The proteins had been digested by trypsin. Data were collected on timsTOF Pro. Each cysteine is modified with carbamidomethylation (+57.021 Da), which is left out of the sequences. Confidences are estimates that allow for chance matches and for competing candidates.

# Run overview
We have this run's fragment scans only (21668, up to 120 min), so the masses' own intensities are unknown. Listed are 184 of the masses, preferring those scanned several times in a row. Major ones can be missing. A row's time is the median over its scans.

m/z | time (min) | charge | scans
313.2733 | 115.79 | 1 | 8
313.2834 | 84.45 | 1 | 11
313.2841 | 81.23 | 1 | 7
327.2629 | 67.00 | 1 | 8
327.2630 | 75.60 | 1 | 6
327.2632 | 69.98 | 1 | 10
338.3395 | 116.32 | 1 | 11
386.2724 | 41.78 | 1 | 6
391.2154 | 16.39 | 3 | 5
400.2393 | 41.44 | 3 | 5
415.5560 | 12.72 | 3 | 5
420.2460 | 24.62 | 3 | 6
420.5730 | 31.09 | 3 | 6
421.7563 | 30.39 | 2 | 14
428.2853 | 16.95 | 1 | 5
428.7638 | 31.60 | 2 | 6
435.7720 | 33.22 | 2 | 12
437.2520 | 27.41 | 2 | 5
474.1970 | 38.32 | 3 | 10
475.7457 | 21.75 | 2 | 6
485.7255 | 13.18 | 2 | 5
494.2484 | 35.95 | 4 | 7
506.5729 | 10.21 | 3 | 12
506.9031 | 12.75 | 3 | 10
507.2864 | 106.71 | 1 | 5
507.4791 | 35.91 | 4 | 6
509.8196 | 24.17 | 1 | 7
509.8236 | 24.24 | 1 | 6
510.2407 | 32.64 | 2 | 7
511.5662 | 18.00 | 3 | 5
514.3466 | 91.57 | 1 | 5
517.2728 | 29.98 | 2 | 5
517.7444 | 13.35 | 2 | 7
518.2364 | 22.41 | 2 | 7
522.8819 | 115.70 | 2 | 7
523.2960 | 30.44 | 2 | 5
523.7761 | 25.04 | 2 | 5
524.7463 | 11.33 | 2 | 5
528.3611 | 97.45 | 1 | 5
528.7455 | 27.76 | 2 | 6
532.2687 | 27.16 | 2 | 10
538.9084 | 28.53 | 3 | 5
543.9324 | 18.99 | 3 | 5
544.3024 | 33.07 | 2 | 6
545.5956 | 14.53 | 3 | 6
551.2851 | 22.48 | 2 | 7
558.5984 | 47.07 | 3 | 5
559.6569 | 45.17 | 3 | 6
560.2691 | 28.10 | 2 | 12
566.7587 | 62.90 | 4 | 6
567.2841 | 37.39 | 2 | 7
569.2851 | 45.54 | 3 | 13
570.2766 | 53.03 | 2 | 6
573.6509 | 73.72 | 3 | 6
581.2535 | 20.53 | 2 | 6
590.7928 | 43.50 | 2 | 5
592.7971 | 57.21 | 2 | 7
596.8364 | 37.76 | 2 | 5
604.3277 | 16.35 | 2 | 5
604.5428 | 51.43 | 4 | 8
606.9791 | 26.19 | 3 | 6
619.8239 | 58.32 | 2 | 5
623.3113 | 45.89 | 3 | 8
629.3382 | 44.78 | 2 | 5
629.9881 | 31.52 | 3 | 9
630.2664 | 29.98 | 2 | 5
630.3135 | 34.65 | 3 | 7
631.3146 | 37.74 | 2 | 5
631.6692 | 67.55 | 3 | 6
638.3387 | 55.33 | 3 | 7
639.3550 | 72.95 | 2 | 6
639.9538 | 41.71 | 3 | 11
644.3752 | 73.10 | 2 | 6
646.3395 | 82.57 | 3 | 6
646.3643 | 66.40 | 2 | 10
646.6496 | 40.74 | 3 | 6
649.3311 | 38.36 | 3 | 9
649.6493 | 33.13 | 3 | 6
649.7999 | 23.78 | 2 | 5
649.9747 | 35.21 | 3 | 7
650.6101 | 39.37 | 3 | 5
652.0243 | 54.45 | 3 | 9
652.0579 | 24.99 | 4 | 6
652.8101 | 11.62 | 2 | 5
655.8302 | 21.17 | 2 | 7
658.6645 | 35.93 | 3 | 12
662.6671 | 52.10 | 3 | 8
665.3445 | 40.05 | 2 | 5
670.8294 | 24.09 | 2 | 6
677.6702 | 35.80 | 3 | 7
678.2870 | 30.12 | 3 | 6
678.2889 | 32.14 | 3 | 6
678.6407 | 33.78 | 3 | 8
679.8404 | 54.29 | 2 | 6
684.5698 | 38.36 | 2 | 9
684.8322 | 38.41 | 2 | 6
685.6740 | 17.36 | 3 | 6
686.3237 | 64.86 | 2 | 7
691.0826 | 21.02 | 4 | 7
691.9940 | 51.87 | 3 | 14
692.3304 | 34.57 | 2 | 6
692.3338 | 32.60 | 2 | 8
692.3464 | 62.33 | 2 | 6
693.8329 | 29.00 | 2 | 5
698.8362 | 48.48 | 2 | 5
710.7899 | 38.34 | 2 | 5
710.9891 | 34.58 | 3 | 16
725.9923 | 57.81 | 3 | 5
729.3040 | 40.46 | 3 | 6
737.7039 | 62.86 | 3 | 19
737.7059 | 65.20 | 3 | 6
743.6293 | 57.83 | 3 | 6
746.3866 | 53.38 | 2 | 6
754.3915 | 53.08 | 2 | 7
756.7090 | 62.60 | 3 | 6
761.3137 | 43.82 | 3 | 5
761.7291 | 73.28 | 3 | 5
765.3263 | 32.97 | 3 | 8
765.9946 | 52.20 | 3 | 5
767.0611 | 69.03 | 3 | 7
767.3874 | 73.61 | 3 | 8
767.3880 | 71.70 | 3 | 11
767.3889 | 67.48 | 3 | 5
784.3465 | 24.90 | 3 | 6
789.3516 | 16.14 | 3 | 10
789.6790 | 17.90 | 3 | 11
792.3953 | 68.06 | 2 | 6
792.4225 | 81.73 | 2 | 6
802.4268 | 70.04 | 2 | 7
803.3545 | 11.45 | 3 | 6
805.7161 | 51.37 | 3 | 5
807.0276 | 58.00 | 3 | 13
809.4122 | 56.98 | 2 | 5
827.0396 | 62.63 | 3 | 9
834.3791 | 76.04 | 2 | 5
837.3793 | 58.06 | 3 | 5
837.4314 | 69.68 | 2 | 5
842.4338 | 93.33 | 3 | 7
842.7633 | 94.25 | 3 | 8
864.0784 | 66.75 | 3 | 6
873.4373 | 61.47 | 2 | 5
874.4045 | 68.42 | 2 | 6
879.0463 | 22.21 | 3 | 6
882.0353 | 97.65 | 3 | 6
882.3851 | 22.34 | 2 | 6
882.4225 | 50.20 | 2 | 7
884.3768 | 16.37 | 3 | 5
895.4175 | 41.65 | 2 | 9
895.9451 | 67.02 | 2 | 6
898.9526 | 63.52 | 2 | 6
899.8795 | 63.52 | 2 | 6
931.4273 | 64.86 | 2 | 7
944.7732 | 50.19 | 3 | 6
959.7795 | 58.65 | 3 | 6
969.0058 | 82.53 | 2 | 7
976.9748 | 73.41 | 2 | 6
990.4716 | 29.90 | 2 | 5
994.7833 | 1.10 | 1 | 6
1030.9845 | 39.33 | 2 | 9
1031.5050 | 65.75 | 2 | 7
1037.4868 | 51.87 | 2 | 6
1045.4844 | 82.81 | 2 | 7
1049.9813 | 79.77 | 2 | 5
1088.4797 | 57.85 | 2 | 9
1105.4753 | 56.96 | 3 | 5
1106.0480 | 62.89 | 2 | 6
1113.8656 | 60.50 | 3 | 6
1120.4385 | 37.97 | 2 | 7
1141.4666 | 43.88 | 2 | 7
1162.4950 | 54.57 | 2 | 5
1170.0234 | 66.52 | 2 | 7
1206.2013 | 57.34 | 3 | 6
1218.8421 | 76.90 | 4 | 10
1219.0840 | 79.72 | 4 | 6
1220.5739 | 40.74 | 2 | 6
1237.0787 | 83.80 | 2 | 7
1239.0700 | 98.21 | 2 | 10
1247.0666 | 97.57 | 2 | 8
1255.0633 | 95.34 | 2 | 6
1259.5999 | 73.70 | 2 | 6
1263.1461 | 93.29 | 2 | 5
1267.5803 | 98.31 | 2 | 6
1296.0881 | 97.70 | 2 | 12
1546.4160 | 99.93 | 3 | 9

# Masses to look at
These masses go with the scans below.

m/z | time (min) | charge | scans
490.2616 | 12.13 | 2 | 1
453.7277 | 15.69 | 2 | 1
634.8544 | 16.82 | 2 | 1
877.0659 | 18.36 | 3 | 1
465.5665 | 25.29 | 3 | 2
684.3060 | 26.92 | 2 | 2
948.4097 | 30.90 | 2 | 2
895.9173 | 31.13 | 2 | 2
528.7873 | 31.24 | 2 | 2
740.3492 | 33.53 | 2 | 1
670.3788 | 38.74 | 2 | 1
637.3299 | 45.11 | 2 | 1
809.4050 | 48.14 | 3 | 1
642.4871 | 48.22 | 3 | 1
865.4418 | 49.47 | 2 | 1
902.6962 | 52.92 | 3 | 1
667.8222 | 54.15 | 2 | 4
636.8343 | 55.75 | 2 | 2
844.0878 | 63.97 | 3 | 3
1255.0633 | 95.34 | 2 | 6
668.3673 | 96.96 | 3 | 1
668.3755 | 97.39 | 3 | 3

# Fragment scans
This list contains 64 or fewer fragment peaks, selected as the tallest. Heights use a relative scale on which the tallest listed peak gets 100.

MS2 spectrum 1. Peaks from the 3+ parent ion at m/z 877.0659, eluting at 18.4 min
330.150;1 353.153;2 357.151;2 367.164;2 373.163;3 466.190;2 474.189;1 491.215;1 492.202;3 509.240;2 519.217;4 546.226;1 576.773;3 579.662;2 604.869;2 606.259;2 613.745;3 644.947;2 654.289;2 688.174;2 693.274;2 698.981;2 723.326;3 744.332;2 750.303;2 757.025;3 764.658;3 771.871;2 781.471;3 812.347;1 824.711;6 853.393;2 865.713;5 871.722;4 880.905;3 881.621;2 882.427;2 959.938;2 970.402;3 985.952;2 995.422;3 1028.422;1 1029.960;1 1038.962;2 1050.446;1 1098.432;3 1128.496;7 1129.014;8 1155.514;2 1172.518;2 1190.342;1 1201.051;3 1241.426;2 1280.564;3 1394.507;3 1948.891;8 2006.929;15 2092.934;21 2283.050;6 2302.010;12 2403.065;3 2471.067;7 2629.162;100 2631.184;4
Proposed sequence: SAAGSYSGSTTGASSNTSSSSRAYAASR
Posterior probability: 60%
Next best: something else [40%]
Assigned peaks: [(519.217, "b6-H2O"), (750.303, "b9-H2O"), (880.905, "y18^2+"), (970.402, "b11"), (1128.496, "y23^2+"), (1948.891, "y20"), (2092.934, "y22"), (2471.067, "y26"), (2629.162, "parent")]

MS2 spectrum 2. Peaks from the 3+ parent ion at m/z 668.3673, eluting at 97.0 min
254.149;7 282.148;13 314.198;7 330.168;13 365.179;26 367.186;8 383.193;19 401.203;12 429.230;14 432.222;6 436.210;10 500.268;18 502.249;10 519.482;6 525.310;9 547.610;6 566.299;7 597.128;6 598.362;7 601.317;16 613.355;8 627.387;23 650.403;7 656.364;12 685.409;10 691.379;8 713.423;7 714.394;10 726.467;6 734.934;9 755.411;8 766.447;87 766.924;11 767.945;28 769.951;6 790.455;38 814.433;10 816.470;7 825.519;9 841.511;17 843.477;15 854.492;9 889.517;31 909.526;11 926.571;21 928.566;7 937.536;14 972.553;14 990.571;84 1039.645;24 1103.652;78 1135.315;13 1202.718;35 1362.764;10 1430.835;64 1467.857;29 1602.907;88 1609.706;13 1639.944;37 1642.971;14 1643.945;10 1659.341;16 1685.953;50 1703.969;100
Proposed sequence: EGITATDLVLTVVQM[+15.9949]LRK
Posterior probability: 99%
Assigned peaks: [(282.148, "b3-H2O"), (383.193, "b4-H2O"), (401.203, "b4"), (429.230, "int TDLV"), (627.387, "y5-CH4SO"), (691.379, "y5"), (766.447, "y13^2+"), (790.455, "y6"), (825.519, "y7-CH4SO"), (843.477, "y15-H2O^2+"), (889.517, "y7"), (926.571, "y8-CH4SO"), (937.536, "y17^2+"), (972.553, "y8-H2O"), (990.571, "y8"), (1103.652, "y9"), (1202.718, "y10"), (1430.835, "y12"), (1602.907, "y14"), (1685.953, "y15-H2O"), (1703.969, "y15")]

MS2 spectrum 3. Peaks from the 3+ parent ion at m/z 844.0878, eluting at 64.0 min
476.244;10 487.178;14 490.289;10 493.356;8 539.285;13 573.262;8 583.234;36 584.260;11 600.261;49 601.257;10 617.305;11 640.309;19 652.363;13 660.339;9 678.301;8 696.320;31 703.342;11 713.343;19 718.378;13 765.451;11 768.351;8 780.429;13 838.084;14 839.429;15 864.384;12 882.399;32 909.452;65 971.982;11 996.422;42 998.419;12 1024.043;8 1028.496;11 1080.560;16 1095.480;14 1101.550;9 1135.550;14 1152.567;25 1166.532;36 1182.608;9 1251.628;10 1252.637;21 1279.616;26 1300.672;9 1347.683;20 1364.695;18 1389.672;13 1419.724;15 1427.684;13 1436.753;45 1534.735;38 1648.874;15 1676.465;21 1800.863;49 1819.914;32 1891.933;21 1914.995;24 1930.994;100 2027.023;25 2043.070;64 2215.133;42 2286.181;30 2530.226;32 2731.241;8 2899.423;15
Proposed sequence: DEAGNIIPDRAVLAVNNEYTNNK
Posterior probability: 99%
Assigned peaks: [(476.244, "y4"), (487.178, "b5"), (583.234, "b6-NH3"), (600.261, "b6"), (617.305, "b12-H2O^2+"), (640.309, "y11^2+"), (696.320, "b7-NH3"), (713.343, "b7"), (718.378, "b14^2+"), (768.351, "y6"), (838.084, "parent-H2O^3+"), (864.384, "y7-H2O"), (882.399, "y7"), (909.452, "y16^2+"), (996.422, "y8"), (1135.550, "b21^2+"), (1152.567, "b11"), (1166.532, "y10"), (1251.628, "b12"), (1279.616, "y11"), (1347.683, "b13-NH3"), (1364.695, "b13"), (1648.874, "b16"), (1800.863, "y16-NH3"), (1891.933, "b18"), (1930.994, "y17"), (2027.023, "y18-NH3"), (2215.133, "y20"), (2286.181, "y21"), (2530.226, "parent")]

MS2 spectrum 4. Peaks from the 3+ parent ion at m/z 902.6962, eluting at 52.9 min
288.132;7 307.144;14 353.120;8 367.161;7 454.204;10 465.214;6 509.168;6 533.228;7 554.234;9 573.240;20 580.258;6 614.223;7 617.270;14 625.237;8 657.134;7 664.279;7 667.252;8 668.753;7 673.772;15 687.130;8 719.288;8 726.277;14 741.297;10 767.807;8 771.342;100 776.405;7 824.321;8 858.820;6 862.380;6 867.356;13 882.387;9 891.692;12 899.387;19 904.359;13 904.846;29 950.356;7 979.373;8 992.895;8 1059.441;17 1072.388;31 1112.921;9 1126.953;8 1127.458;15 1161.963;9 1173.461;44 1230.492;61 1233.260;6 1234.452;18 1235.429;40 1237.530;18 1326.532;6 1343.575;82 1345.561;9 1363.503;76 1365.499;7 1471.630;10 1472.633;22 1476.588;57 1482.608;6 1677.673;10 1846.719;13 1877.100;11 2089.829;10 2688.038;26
Proposed sequence: CN[-17.0265]KPAGDECGYQLGNCQPGYFCK
Posterior probability: 70%
Next best: something else [30%]
Assigned peaks: [(307.144, "y2"), (454.204, "y3"), (554.234, "b5"), (617.270, "y4"), (625.237, "int PGYFC"), (726.277, "b7"), (771.342, "y6"), (824.321, "b15^2+"), (882.387, "y7-NH3"), (899.387, "y7"), (904.359, "b16^2+"), (1059.441, "y8"), (1072.388, "b10"), (1126.953, "b20^2+"), (1127.458, "b20^2+ iso1"), (1173.461, "y9"), (1230.492, "y10"), (1235.429, "b11"), (1326.532, "y11-NH3"), (1343.575, "y11"), (1363.503, "b12"), (1471.630, "y12"), (1476.588, "b13"), (2089.829, "b19")]

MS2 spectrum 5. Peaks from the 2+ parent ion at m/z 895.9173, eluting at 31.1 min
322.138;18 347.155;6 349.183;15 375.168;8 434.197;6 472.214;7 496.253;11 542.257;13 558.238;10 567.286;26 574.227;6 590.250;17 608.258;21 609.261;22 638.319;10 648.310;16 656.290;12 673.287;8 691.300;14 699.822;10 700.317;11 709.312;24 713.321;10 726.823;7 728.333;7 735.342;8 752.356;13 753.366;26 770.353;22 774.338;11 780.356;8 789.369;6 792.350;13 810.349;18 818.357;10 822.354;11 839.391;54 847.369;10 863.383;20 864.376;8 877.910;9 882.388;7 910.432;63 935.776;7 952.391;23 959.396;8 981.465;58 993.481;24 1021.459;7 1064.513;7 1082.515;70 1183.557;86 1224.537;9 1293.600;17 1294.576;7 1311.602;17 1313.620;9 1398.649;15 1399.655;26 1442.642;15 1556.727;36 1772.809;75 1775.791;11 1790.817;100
Proposed sequence: AYSASQTTAASNAAFSSR
Posterior probability: 99%
Assigned peaks: [(322.138, "b3"), (349.183, "y3"), (375.168, "b4-H2O"), (496.253, "y4"), (567.286, "y5"), (590.250, "b6-H2O"), (608.258, "b6"), (638.319, "y6"), (691.300, "b7-H2O"), (699.822, "y14^2+"), (709.312, "b7"), (726.823, "y15-NH3^2+"), (735.342, "y15^2+"), (752.356, "y7"), (770.353, "y16-NH3^2+"), (792.350, "b8-H2O"), (810.349, "b8"), (822.354, "y8-NH3"), (839.391, "y8"), (863.383, "b9-H2O"), (864.376, "b9-NH3"), (910.432, "y9"), (981.465, "y10"), (1021.459, "b11-H2O"), (1064.513, "y11-H2O"), (1082.515, "y11"), (1183.557, "y12"), (1224.537, "b13"), (1293.600, "y13-H2O"), (1294.576, "y13-NH3"), (1311.602, "y13"), (1398.649, "y14"), (1442.642, "b15"), (1556.727, "y16"), (1790.817, "parent")]

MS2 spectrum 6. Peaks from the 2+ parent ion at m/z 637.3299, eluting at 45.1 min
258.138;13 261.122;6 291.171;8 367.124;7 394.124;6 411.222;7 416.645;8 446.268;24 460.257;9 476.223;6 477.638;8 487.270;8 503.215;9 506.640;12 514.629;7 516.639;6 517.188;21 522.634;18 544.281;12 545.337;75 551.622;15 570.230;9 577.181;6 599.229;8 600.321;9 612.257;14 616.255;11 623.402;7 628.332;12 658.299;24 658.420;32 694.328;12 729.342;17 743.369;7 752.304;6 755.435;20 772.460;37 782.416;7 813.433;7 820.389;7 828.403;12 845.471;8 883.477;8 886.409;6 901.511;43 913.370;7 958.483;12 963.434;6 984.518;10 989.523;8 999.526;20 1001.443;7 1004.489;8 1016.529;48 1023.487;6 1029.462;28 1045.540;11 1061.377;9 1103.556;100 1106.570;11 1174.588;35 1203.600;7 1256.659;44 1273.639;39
Proposed sequence: VASDENLVSLAR
Posterior probability: 90%
Assigned peaks: [(446.268, "y4"), (545.337, "y5"), (599.229, "b6-NH3"), (616.255, "b6"), (628.332, "parent-H2O^2+"), (658.420, "y6"), (729.342, "b7"), (755.435, "y7-NH3"), (772.460, "y7"), (828.403, "b8"), (901.511, "y8"), (1016.529, "y9"), (1103.556, "y10"), (1174.588, "y11")]

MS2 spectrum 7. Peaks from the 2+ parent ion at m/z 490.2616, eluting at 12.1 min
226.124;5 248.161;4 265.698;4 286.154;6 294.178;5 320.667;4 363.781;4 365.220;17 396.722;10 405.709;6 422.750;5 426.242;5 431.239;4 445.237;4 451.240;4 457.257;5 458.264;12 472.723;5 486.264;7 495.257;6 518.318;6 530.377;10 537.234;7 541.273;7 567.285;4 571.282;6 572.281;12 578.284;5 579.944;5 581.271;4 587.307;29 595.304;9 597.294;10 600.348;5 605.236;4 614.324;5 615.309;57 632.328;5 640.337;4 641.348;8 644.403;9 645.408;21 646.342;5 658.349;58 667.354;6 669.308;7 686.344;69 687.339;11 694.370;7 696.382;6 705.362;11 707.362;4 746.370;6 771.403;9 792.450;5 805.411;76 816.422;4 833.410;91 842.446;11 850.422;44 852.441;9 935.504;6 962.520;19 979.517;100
Proposed sequence: ERVTEAFK
Posterior probability: 98%
Assigned peaks: [(286.154, "b2"), (294.178, "y2"), (365.220, "y3"), (486.264, "b4"), (578.284, "y5-NH3"), (587.307, "a5"), (595.304, "y5"), (597.294, "b5-H2O"), (615.309, "b5"), (658.349, "a6"), (669.308, "b6-NH3"), (686.344, "b6"), (694.370, "y6"), (805.411, "a7"), (833.410, "b7"), (979.517, "parent")]

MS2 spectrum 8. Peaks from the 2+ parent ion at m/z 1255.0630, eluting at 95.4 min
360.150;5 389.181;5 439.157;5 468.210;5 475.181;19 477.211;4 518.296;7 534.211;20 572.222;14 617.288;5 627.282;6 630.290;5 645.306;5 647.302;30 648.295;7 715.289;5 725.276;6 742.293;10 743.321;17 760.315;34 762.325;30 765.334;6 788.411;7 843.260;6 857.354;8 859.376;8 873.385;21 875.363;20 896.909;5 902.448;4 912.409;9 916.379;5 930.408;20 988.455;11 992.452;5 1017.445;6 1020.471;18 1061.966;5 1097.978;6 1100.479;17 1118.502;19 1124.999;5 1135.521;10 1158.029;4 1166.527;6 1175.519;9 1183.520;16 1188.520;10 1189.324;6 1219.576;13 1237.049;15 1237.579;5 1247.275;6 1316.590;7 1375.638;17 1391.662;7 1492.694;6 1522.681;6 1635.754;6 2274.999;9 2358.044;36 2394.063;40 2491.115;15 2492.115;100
Proposed sequence: no peptide assigned

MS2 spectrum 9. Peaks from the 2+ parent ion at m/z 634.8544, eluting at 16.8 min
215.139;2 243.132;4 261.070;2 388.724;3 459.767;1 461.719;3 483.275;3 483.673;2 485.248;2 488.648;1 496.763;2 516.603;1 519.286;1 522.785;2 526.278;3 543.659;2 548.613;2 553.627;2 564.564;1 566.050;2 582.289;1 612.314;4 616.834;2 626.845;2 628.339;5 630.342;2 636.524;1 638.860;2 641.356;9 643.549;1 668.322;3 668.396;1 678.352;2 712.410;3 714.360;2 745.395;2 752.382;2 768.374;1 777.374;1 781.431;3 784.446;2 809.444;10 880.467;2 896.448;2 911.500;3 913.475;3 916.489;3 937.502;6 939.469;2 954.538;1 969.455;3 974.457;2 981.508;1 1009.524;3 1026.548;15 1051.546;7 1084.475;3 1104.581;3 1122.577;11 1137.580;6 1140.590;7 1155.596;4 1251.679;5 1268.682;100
Proposed sequence: IEIERPAQNAK
Posterior probability: 99%
Assigned peaks: [(215.139, "a2"), (243.132, "b2"), (526.278, "b9^2+"), (628.339, "y6"), (641.356, "b5"), (784.446, "y7"), (809.444, "b7"), (896.448, "y8-NH3"), (913.475, "y8"), (937.502, "b8"), (1009.524, "y9-NH3"), (1026.548, "y9"), (1051.546, "b9"), (1104.581, "b10-H2O"), (1122.577, "b10"), (1137.580, "y10-H2O"), (1155.596, "y10"), (1268.682, "parent")]

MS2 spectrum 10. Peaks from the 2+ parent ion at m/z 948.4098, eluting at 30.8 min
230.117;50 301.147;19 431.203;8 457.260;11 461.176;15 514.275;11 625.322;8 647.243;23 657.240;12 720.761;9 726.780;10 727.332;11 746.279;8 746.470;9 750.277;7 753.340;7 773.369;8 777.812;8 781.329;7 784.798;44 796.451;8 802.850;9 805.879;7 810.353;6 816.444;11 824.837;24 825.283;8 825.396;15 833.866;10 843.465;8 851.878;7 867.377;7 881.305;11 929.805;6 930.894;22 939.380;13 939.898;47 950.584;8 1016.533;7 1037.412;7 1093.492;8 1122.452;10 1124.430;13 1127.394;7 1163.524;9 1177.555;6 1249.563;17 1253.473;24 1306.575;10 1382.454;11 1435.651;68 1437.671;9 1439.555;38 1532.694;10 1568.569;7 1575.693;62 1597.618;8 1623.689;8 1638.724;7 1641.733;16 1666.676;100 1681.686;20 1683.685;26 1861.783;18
Proposed sequence: TLLEGEESRM[+15.9949]SGECAPN
Posterior probability: 99%
Assigned peaks: [(230.117, "y2"), (301.147, "y3"), (457.260, "b4"), (461.176, "y4"), (514.275, "b5"), (625.322, "b6-H2O"), (647.243, "y6"), (784.798, "y14^2+"), (824.837, "b15-H2O^2+"), (833.866, "b15^2+"), (881.305, "y8"), (939.380, "parent-H2O^2+"), (939.898, "parent-NH3^2+"), (1037.412, "y9"), (1124.430, "y10"), (1249.563, "b11"), (1253.473, "y11"), (1306.575, "b12"), (1435.651, "b13"), (1439.555, "y13"), (1568.569, "y14"), (1666.676, "b15"), (1681.686, "y15")]

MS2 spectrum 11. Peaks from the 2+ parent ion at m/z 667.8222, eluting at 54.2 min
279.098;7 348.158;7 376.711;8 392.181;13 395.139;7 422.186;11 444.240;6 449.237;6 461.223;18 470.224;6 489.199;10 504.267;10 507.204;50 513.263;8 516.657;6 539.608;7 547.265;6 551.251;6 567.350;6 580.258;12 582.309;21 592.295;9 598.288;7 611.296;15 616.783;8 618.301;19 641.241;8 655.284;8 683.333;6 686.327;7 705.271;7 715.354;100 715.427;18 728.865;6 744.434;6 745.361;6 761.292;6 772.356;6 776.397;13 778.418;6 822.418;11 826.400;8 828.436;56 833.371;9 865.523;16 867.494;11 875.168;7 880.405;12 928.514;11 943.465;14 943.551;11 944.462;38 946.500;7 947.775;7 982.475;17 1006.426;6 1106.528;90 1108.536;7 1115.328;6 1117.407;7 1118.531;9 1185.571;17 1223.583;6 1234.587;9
Proposed sequence: DLYDLPAEEAAK
Posterior probability: 99%
Assigned peaks: [(392.181, "b3"), (489.199, "b4-H2O"), (507.204, "b4"), (547.265, "y5"), (618.301, "y6"), (715.354, "y7"), (828.436, "y8"), (943.465, "y9"), (1106.528, "y10")]

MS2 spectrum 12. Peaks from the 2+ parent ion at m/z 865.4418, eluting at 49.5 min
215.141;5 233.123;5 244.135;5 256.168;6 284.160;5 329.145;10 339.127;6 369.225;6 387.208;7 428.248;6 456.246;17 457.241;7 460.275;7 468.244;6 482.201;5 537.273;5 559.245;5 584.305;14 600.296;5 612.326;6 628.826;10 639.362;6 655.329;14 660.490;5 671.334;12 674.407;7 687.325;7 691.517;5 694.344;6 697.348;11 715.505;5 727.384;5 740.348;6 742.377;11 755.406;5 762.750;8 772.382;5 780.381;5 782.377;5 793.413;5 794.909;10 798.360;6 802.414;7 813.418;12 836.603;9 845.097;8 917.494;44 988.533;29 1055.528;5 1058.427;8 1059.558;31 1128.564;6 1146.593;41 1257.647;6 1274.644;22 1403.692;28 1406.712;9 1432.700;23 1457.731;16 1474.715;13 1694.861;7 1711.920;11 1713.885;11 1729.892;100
Proposed sequence: AALAEQSAANETLEIAK
Posterior probability: 99%
Assigned peaks: [(256.168, "b3"), (329.145, "int AEQ"), (428.248, "a5"), (456.246, "b5"), (460.275, "y4"), (584.305, "b6"), (628.826, "y12-H2O^2+"), (671.334, "b7"), (674.407, "y6"), (742.377, "b8"), (813.418, "b9"), (917.494, "y8"), (988.533, "y9"), (1059.558, "y10"), (1146.593, "y11"), (1257.647, "y12-NH3"), (1274.644, "y12"), (1403.692, "y13"), (1457.731, "y14-NH3"), (1474.715, "y14"), (1729.892, "parent")]

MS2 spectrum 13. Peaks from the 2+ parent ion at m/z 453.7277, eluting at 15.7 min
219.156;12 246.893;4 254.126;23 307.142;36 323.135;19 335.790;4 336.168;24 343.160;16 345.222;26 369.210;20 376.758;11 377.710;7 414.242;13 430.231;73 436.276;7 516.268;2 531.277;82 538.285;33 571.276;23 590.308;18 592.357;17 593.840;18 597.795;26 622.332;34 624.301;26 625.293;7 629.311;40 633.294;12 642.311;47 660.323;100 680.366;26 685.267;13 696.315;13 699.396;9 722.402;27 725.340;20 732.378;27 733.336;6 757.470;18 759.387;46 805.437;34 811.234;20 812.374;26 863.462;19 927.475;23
Proposed sequence: FVETPEGK
Posterior probability: 98%
Assigned peaks: [(430.231, "y4"), (531.277, "y5"), (642.311, "y6-H2O"), (660.323, "y6"), (759.387, "y7")]

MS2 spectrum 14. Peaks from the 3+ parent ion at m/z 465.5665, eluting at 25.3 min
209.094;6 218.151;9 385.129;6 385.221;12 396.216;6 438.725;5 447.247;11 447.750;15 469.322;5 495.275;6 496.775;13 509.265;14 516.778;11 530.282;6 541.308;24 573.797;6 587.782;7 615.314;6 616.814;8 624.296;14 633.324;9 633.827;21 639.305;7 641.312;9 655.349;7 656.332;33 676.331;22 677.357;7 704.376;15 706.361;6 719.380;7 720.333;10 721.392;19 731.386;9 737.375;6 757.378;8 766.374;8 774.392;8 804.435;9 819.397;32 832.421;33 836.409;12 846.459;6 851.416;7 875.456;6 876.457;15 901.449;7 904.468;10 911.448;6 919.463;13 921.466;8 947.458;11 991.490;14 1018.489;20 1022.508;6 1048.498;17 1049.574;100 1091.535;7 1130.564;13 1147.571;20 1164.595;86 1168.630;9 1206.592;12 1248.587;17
Proposed sequence: ETDGVRIDYQAK
Posterior probability: 99%
Assigned peaks: [(218.151, "y2"), (385.129, "b4-H2O"), (438.725, "y7-NH3^2+"), (447.247, "y7^2+"), (496.775, "y8^2+"), (509.265, "y4"), (516.778, "y9-NH3^2+"), (573.797, "y10-H2O^2+"), (624.296, "y5"), (633.324, "y11^2+"), (719.380, "y6-H2O"), (737.375, "y6"), (875.456, "y7-H2O"), (876.457, "y7-NH3"), (1049.574, "y9"), (1147.571, "y10-NH3"), (1164.595, "y10"), (1248.587, "b11")]

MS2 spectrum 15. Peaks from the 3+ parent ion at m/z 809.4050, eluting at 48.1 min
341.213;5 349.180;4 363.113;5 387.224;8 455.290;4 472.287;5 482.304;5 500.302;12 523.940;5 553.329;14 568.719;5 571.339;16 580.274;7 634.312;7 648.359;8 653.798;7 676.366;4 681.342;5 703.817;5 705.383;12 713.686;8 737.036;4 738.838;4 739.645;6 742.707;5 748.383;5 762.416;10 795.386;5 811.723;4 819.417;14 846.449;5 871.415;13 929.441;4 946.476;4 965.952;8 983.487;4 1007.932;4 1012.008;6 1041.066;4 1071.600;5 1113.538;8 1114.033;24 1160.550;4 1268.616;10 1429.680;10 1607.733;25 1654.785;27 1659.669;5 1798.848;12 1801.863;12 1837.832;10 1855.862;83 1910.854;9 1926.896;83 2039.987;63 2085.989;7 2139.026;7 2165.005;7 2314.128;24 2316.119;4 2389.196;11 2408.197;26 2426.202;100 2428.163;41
Proposed sequence: ISSVLAGGSCRAPSTYGGGLSVSSR
Posterior probability: 99%
Assigned peaks: [(341.213, "int VLAG"), (349.180, "y3"), (387.224, "b4"), (482.304, "b5-H2O"), (500.302, "b5"), (553.329, "b6-H2O"), (571.339, "b6"), (634.312, "y13^2+"), (648.359, "y6"), (705.383, "y7"), (713.686, "y22^3+"), (762.416, "y8"), (795.386, "b16-H2O^2+"), (819.417, "y9"), (871.415, "y17^2+"), (946.476, "b20^2+"), (1113.538, "y23^2+"), (1654.785, "y16"), (1798.848, "y18"), (1837.832, "y19-H2O"), (1855.862, "y19"), (1926.896, "y20"), (2039.987, "y21"), (2139.026, "y22"), (2426.202, "parent")]

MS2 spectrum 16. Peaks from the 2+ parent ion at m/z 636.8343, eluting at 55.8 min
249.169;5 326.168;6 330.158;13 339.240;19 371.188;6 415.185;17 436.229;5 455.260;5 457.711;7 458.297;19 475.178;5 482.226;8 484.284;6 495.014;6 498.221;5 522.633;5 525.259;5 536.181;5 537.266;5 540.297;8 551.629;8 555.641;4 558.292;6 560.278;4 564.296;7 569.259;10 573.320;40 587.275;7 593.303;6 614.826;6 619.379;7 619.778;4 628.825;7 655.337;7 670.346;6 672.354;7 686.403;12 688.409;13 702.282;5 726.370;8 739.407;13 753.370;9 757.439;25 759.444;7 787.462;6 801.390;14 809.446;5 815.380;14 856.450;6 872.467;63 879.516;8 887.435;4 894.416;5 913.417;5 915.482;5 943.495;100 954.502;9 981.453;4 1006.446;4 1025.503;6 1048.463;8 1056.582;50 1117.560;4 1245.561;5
Proposed sequence: SEIADAIDPIKT
Posterior probability: 99%
Assigned peaks: [(326.168, "int IDP"), (330.158, "b3"), (371.188, "int IADA"), (458.297, "y4"), (498.221, "b5-H2O"), (569.259, "b6-H2O"), (573.320, "y5"), (587.275, "b6"), (686.403, "y6"), (757.439, "y7"), (815.380, "b8"), (872.467, "y8"), (894.416, "b9-H2O"), (943.495, "y9"), (1025.503, "b10"), (1056.582, "y10")]

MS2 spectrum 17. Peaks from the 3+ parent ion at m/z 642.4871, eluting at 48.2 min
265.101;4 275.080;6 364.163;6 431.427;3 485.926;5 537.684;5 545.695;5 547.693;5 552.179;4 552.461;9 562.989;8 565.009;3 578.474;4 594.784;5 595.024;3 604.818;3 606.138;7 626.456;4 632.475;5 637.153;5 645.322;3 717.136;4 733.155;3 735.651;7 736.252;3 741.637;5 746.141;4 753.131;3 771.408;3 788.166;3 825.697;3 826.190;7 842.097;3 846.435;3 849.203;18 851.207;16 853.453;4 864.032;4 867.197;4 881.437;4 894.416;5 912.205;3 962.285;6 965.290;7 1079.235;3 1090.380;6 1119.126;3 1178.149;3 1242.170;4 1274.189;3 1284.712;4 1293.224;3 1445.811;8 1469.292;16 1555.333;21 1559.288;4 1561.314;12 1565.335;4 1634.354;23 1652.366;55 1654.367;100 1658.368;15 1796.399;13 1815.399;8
Proposed sequence: unidentified

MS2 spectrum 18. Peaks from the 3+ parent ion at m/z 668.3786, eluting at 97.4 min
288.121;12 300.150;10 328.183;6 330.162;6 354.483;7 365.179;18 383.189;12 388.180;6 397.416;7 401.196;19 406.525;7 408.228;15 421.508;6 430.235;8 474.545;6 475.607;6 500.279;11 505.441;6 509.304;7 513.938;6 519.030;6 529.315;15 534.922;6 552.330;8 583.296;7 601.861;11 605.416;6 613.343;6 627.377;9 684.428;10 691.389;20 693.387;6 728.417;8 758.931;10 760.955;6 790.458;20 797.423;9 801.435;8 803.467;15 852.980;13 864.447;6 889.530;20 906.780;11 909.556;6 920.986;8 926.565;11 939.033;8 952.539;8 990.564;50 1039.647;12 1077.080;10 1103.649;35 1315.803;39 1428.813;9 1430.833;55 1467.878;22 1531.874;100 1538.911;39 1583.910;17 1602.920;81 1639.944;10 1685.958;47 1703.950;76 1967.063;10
The same precursor as scan 2 and at about the same time. Shared peaks include scan 2's y5, y6, y7, y8, y9, y12, y14 and y15.
Proposed sequence: EGITATDLVLTVVQM[+15.9949]LRK
Posterior probability: 99%
Assigned peaks: [(300.150, "b3"), (328.183, "int DLV"), (330.162, "int TDL"), (383.189, "b4-H2O"), (401.196, "b4"), (552.330, "y9^2+"), (601.861, "y10^2+"), (691.389, "y5"), (790.458, "y6"), (889.530, "y7"), (926.565, "y8-CH4SO"), (990.564, "y8"), (1039.647, "y9-CH4SO"), (1103.649, "y9"), (1315.803, "y11"), (1430.833, "y12"), (1467.878, "y13-CH4SO"), (1531.874, "y13"), (1538.911, "y14-CH4SO"), (1602.920, "y14"), (1685.958, "y15-H2O"), (1703.950, "y15")]

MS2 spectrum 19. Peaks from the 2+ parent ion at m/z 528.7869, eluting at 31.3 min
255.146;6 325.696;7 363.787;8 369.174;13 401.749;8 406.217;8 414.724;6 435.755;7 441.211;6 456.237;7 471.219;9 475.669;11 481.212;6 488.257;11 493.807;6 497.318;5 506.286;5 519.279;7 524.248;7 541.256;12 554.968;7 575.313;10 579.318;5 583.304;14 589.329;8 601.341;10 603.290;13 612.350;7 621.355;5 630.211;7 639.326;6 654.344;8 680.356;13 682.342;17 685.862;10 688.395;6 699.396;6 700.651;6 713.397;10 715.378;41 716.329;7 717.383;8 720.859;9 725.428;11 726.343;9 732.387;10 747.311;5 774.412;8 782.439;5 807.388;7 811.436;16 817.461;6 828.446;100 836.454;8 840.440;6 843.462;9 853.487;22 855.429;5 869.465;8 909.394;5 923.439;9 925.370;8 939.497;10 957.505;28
Proposed sequence: VEINIRGAQG
Posterior probability: 99%
Assigned peaks: [(406.217, "y8-NH3^2+"), (456.237, "b4"), (488.257, "y5"), (497.318, "int INIR"), (601.341, "y6"), (715.378, "y7"), (725.428, "b6"), (782.439, "b7"), (811.436, "y8-NH3"), (836.454, "b8-NH3"), (853.487, "b8"), (939.497, "y9-H2O"), (957.505, "y9")]

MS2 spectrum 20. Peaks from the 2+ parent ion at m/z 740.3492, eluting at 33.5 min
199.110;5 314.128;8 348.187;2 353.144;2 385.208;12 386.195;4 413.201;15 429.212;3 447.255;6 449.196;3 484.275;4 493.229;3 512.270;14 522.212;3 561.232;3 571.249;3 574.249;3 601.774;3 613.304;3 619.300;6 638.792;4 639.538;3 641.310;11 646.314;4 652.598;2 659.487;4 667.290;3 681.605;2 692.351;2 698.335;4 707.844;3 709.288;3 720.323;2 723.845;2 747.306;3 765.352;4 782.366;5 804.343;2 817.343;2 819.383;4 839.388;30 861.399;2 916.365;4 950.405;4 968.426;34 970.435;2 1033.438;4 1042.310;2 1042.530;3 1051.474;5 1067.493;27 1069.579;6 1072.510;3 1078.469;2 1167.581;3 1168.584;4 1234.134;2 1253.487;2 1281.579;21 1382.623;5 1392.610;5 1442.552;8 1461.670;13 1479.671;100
Proposed sequence: PTDVVEGYGDVSNK
Posterior probability: 99%
Assigned peaks: [(199.110, "b2"), (348.187, "y3"), (385.208, "a4"), (413.201, "b4"), (447.255, "y4"), (484.275, "a5"), (512.270, "b5"), (619.300, "y6"), (641.310, "b6"), (698.335, "b7"), (765.352, "y7-NH3"), (782.366, "y7"), (839.388, "y8"), (861.399, "b8"), (950.405, "y9-H2O"), (968.426, "y9"), (1033.438, "b10"), (1067.493, "y10"), (1281.579, "y12"), (1382.623, "y13")]

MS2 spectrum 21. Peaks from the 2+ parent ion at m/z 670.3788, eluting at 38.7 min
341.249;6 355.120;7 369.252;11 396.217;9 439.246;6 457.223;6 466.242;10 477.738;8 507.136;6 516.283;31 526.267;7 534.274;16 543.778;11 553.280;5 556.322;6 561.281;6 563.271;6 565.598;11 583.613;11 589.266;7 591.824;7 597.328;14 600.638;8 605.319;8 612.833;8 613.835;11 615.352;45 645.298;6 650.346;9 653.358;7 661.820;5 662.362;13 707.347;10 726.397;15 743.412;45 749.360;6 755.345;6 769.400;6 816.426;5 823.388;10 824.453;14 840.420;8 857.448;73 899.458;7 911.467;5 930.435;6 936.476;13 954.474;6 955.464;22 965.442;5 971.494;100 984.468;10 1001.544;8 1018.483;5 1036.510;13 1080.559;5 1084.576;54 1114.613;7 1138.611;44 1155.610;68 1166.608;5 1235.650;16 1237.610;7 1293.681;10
Proposed sequence: LAALNNQVNNLR
Posterior probability: 99%
Assigned peaks: [(341.249, "a4"), (369.252, "b4"), (477.738, "y8-NH3^2+"), (516.283, "y4"), (534.274, "y9-NH3^2+"), (597.328, "b6"), (605.319, "y11-NH3^2+"), (613.835, "y11^2+"), (615.352, "y5"), (743.412, "y6"), (824.453, "b8"), (840.420, "y7-NH3"), (857.448, "y7"), (954.474, "y8-NH3"), (971.494, "y8"), (1084.576, "y9"), (1155.610, "y10")]

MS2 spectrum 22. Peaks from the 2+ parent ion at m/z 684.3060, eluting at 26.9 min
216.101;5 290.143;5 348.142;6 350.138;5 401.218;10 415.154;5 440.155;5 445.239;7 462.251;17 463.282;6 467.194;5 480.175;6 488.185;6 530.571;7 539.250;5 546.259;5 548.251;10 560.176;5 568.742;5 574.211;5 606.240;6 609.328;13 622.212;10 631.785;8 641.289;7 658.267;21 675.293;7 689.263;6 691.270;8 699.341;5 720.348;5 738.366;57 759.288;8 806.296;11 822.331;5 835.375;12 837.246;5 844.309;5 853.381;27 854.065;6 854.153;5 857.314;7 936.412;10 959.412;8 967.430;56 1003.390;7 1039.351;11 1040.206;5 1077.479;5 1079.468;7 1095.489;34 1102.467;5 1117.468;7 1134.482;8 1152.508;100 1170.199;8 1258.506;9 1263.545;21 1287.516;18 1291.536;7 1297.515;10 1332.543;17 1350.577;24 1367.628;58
Proposed sequence: SQGQNDEFDSIK
Posterior probability: 99%
Assigned peaks: [(216.101, "b2"), (415.154, "int GQND"), (462.251, "y4"), (539.250, "y9-H2O^2+"), (548.251, "y9^2+"), (609.328, "y5"), (631.785, "y11-H2O^2+"), (675.293, "parent-H2O^2+"), (720.348, "y6-H2O"), (738.366, "y6"), (759.288, "b7"), (835.375, "y7-H2O"), (853.381, "y7"), (967.430, "y8"), (1003.390, "b9-H2O"), (1077.479, "y9-H2O"), (1095.489, "y9"), (1152.508, "y10"), (1263.545, "y11-NH3")]

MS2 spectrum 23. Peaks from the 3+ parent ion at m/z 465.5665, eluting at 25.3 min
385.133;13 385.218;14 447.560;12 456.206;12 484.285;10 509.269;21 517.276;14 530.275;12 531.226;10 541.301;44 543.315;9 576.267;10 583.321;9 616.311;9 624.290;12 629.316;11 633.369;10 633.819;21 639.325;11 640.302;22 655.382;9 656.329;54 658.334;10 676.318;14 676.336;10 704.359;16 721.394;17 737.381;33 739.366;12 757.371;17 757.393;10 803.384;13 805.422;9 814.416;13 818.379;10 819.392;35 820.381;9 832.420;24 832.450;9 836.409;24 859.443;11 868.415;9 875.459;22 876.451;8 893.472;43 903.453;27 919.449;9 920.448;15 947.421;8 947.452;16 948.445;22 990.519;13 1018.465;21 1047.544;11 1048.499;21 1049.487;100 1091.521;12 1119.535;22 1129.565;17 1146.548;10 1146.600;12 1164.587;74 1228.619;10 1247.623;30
The same precursor as scan 14 and at about the same time. Recurring here: scan 14's y4, y5, y6 and y10.
Proposed sequence: ETDGVRIDYQAK
Posterior probability: 99%
Assigned peaks: [(385.133, "b4-H2O"), (385.218, "int RID"), (484.285, "int VRID"), (509.269, "y4"), (624.290, "y5"), (640.302, "b6-H2O"), (737.381, "y6"), (868.415, "b8-H2O"), (875.459, "y7-H2O"), (876.451, "y7-NH3"), (893.472, "y7"), (1049.487, "b9"), (1146.600, "y10-H2O"), (1164.587, "y10"), (1247.623, "y11-H2O")]

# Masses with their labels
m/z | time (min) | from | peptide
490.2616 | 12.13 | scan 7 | ERVTEAFK
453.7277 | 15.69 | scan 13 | FVETPEGK
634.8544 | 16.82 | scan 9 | IEIERPAQNAK
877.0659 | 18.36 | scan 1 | SAAGSYSGSTTGASSNTSSSSRAYAASR (uncertain)
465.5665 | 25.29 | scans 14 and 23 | ETDGVRIDYQAK
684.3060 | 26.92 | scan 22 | SQGQNDEFDSIK
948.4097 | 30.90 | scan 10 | TLLEGEESRM[+15.9949]SGECAPN
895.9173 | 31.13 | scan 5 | AYSASQTTAASNAAFSSR
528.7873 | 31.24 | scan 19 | VEINIRGAQG
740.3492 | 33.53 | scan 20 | PTDVVEGYGDVSNK
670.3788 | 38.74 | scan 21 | LAALNNQVNNLR
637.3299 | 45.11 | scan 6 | VASDENLVSLAR
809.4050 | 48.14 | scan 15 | ISSVLAGGSCRAPSTYGGGLSVSSR
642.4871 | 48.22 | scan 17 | unlabelled
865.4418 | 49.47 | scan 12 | AALAEQSAANETLEIAK
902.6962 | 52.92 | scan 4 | CN[-17.0265]KPAGDECGYQLGNCQPGYFCK (uncertain)
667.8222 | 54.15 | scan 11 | DLYDLPAEEAAK
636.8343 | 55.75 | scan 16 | SEIADAIDPIKT
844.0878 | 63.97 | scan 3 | DEAGNIIPDRAVLAVNNEYTNNK
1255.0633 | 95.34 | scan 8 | unlabelled
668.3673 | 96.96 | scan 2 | EGITATDLVLTVVQM[+15.9949]LRK
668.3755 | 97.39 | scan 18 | EGITATDLVLTVVQM[+15.9949]LRK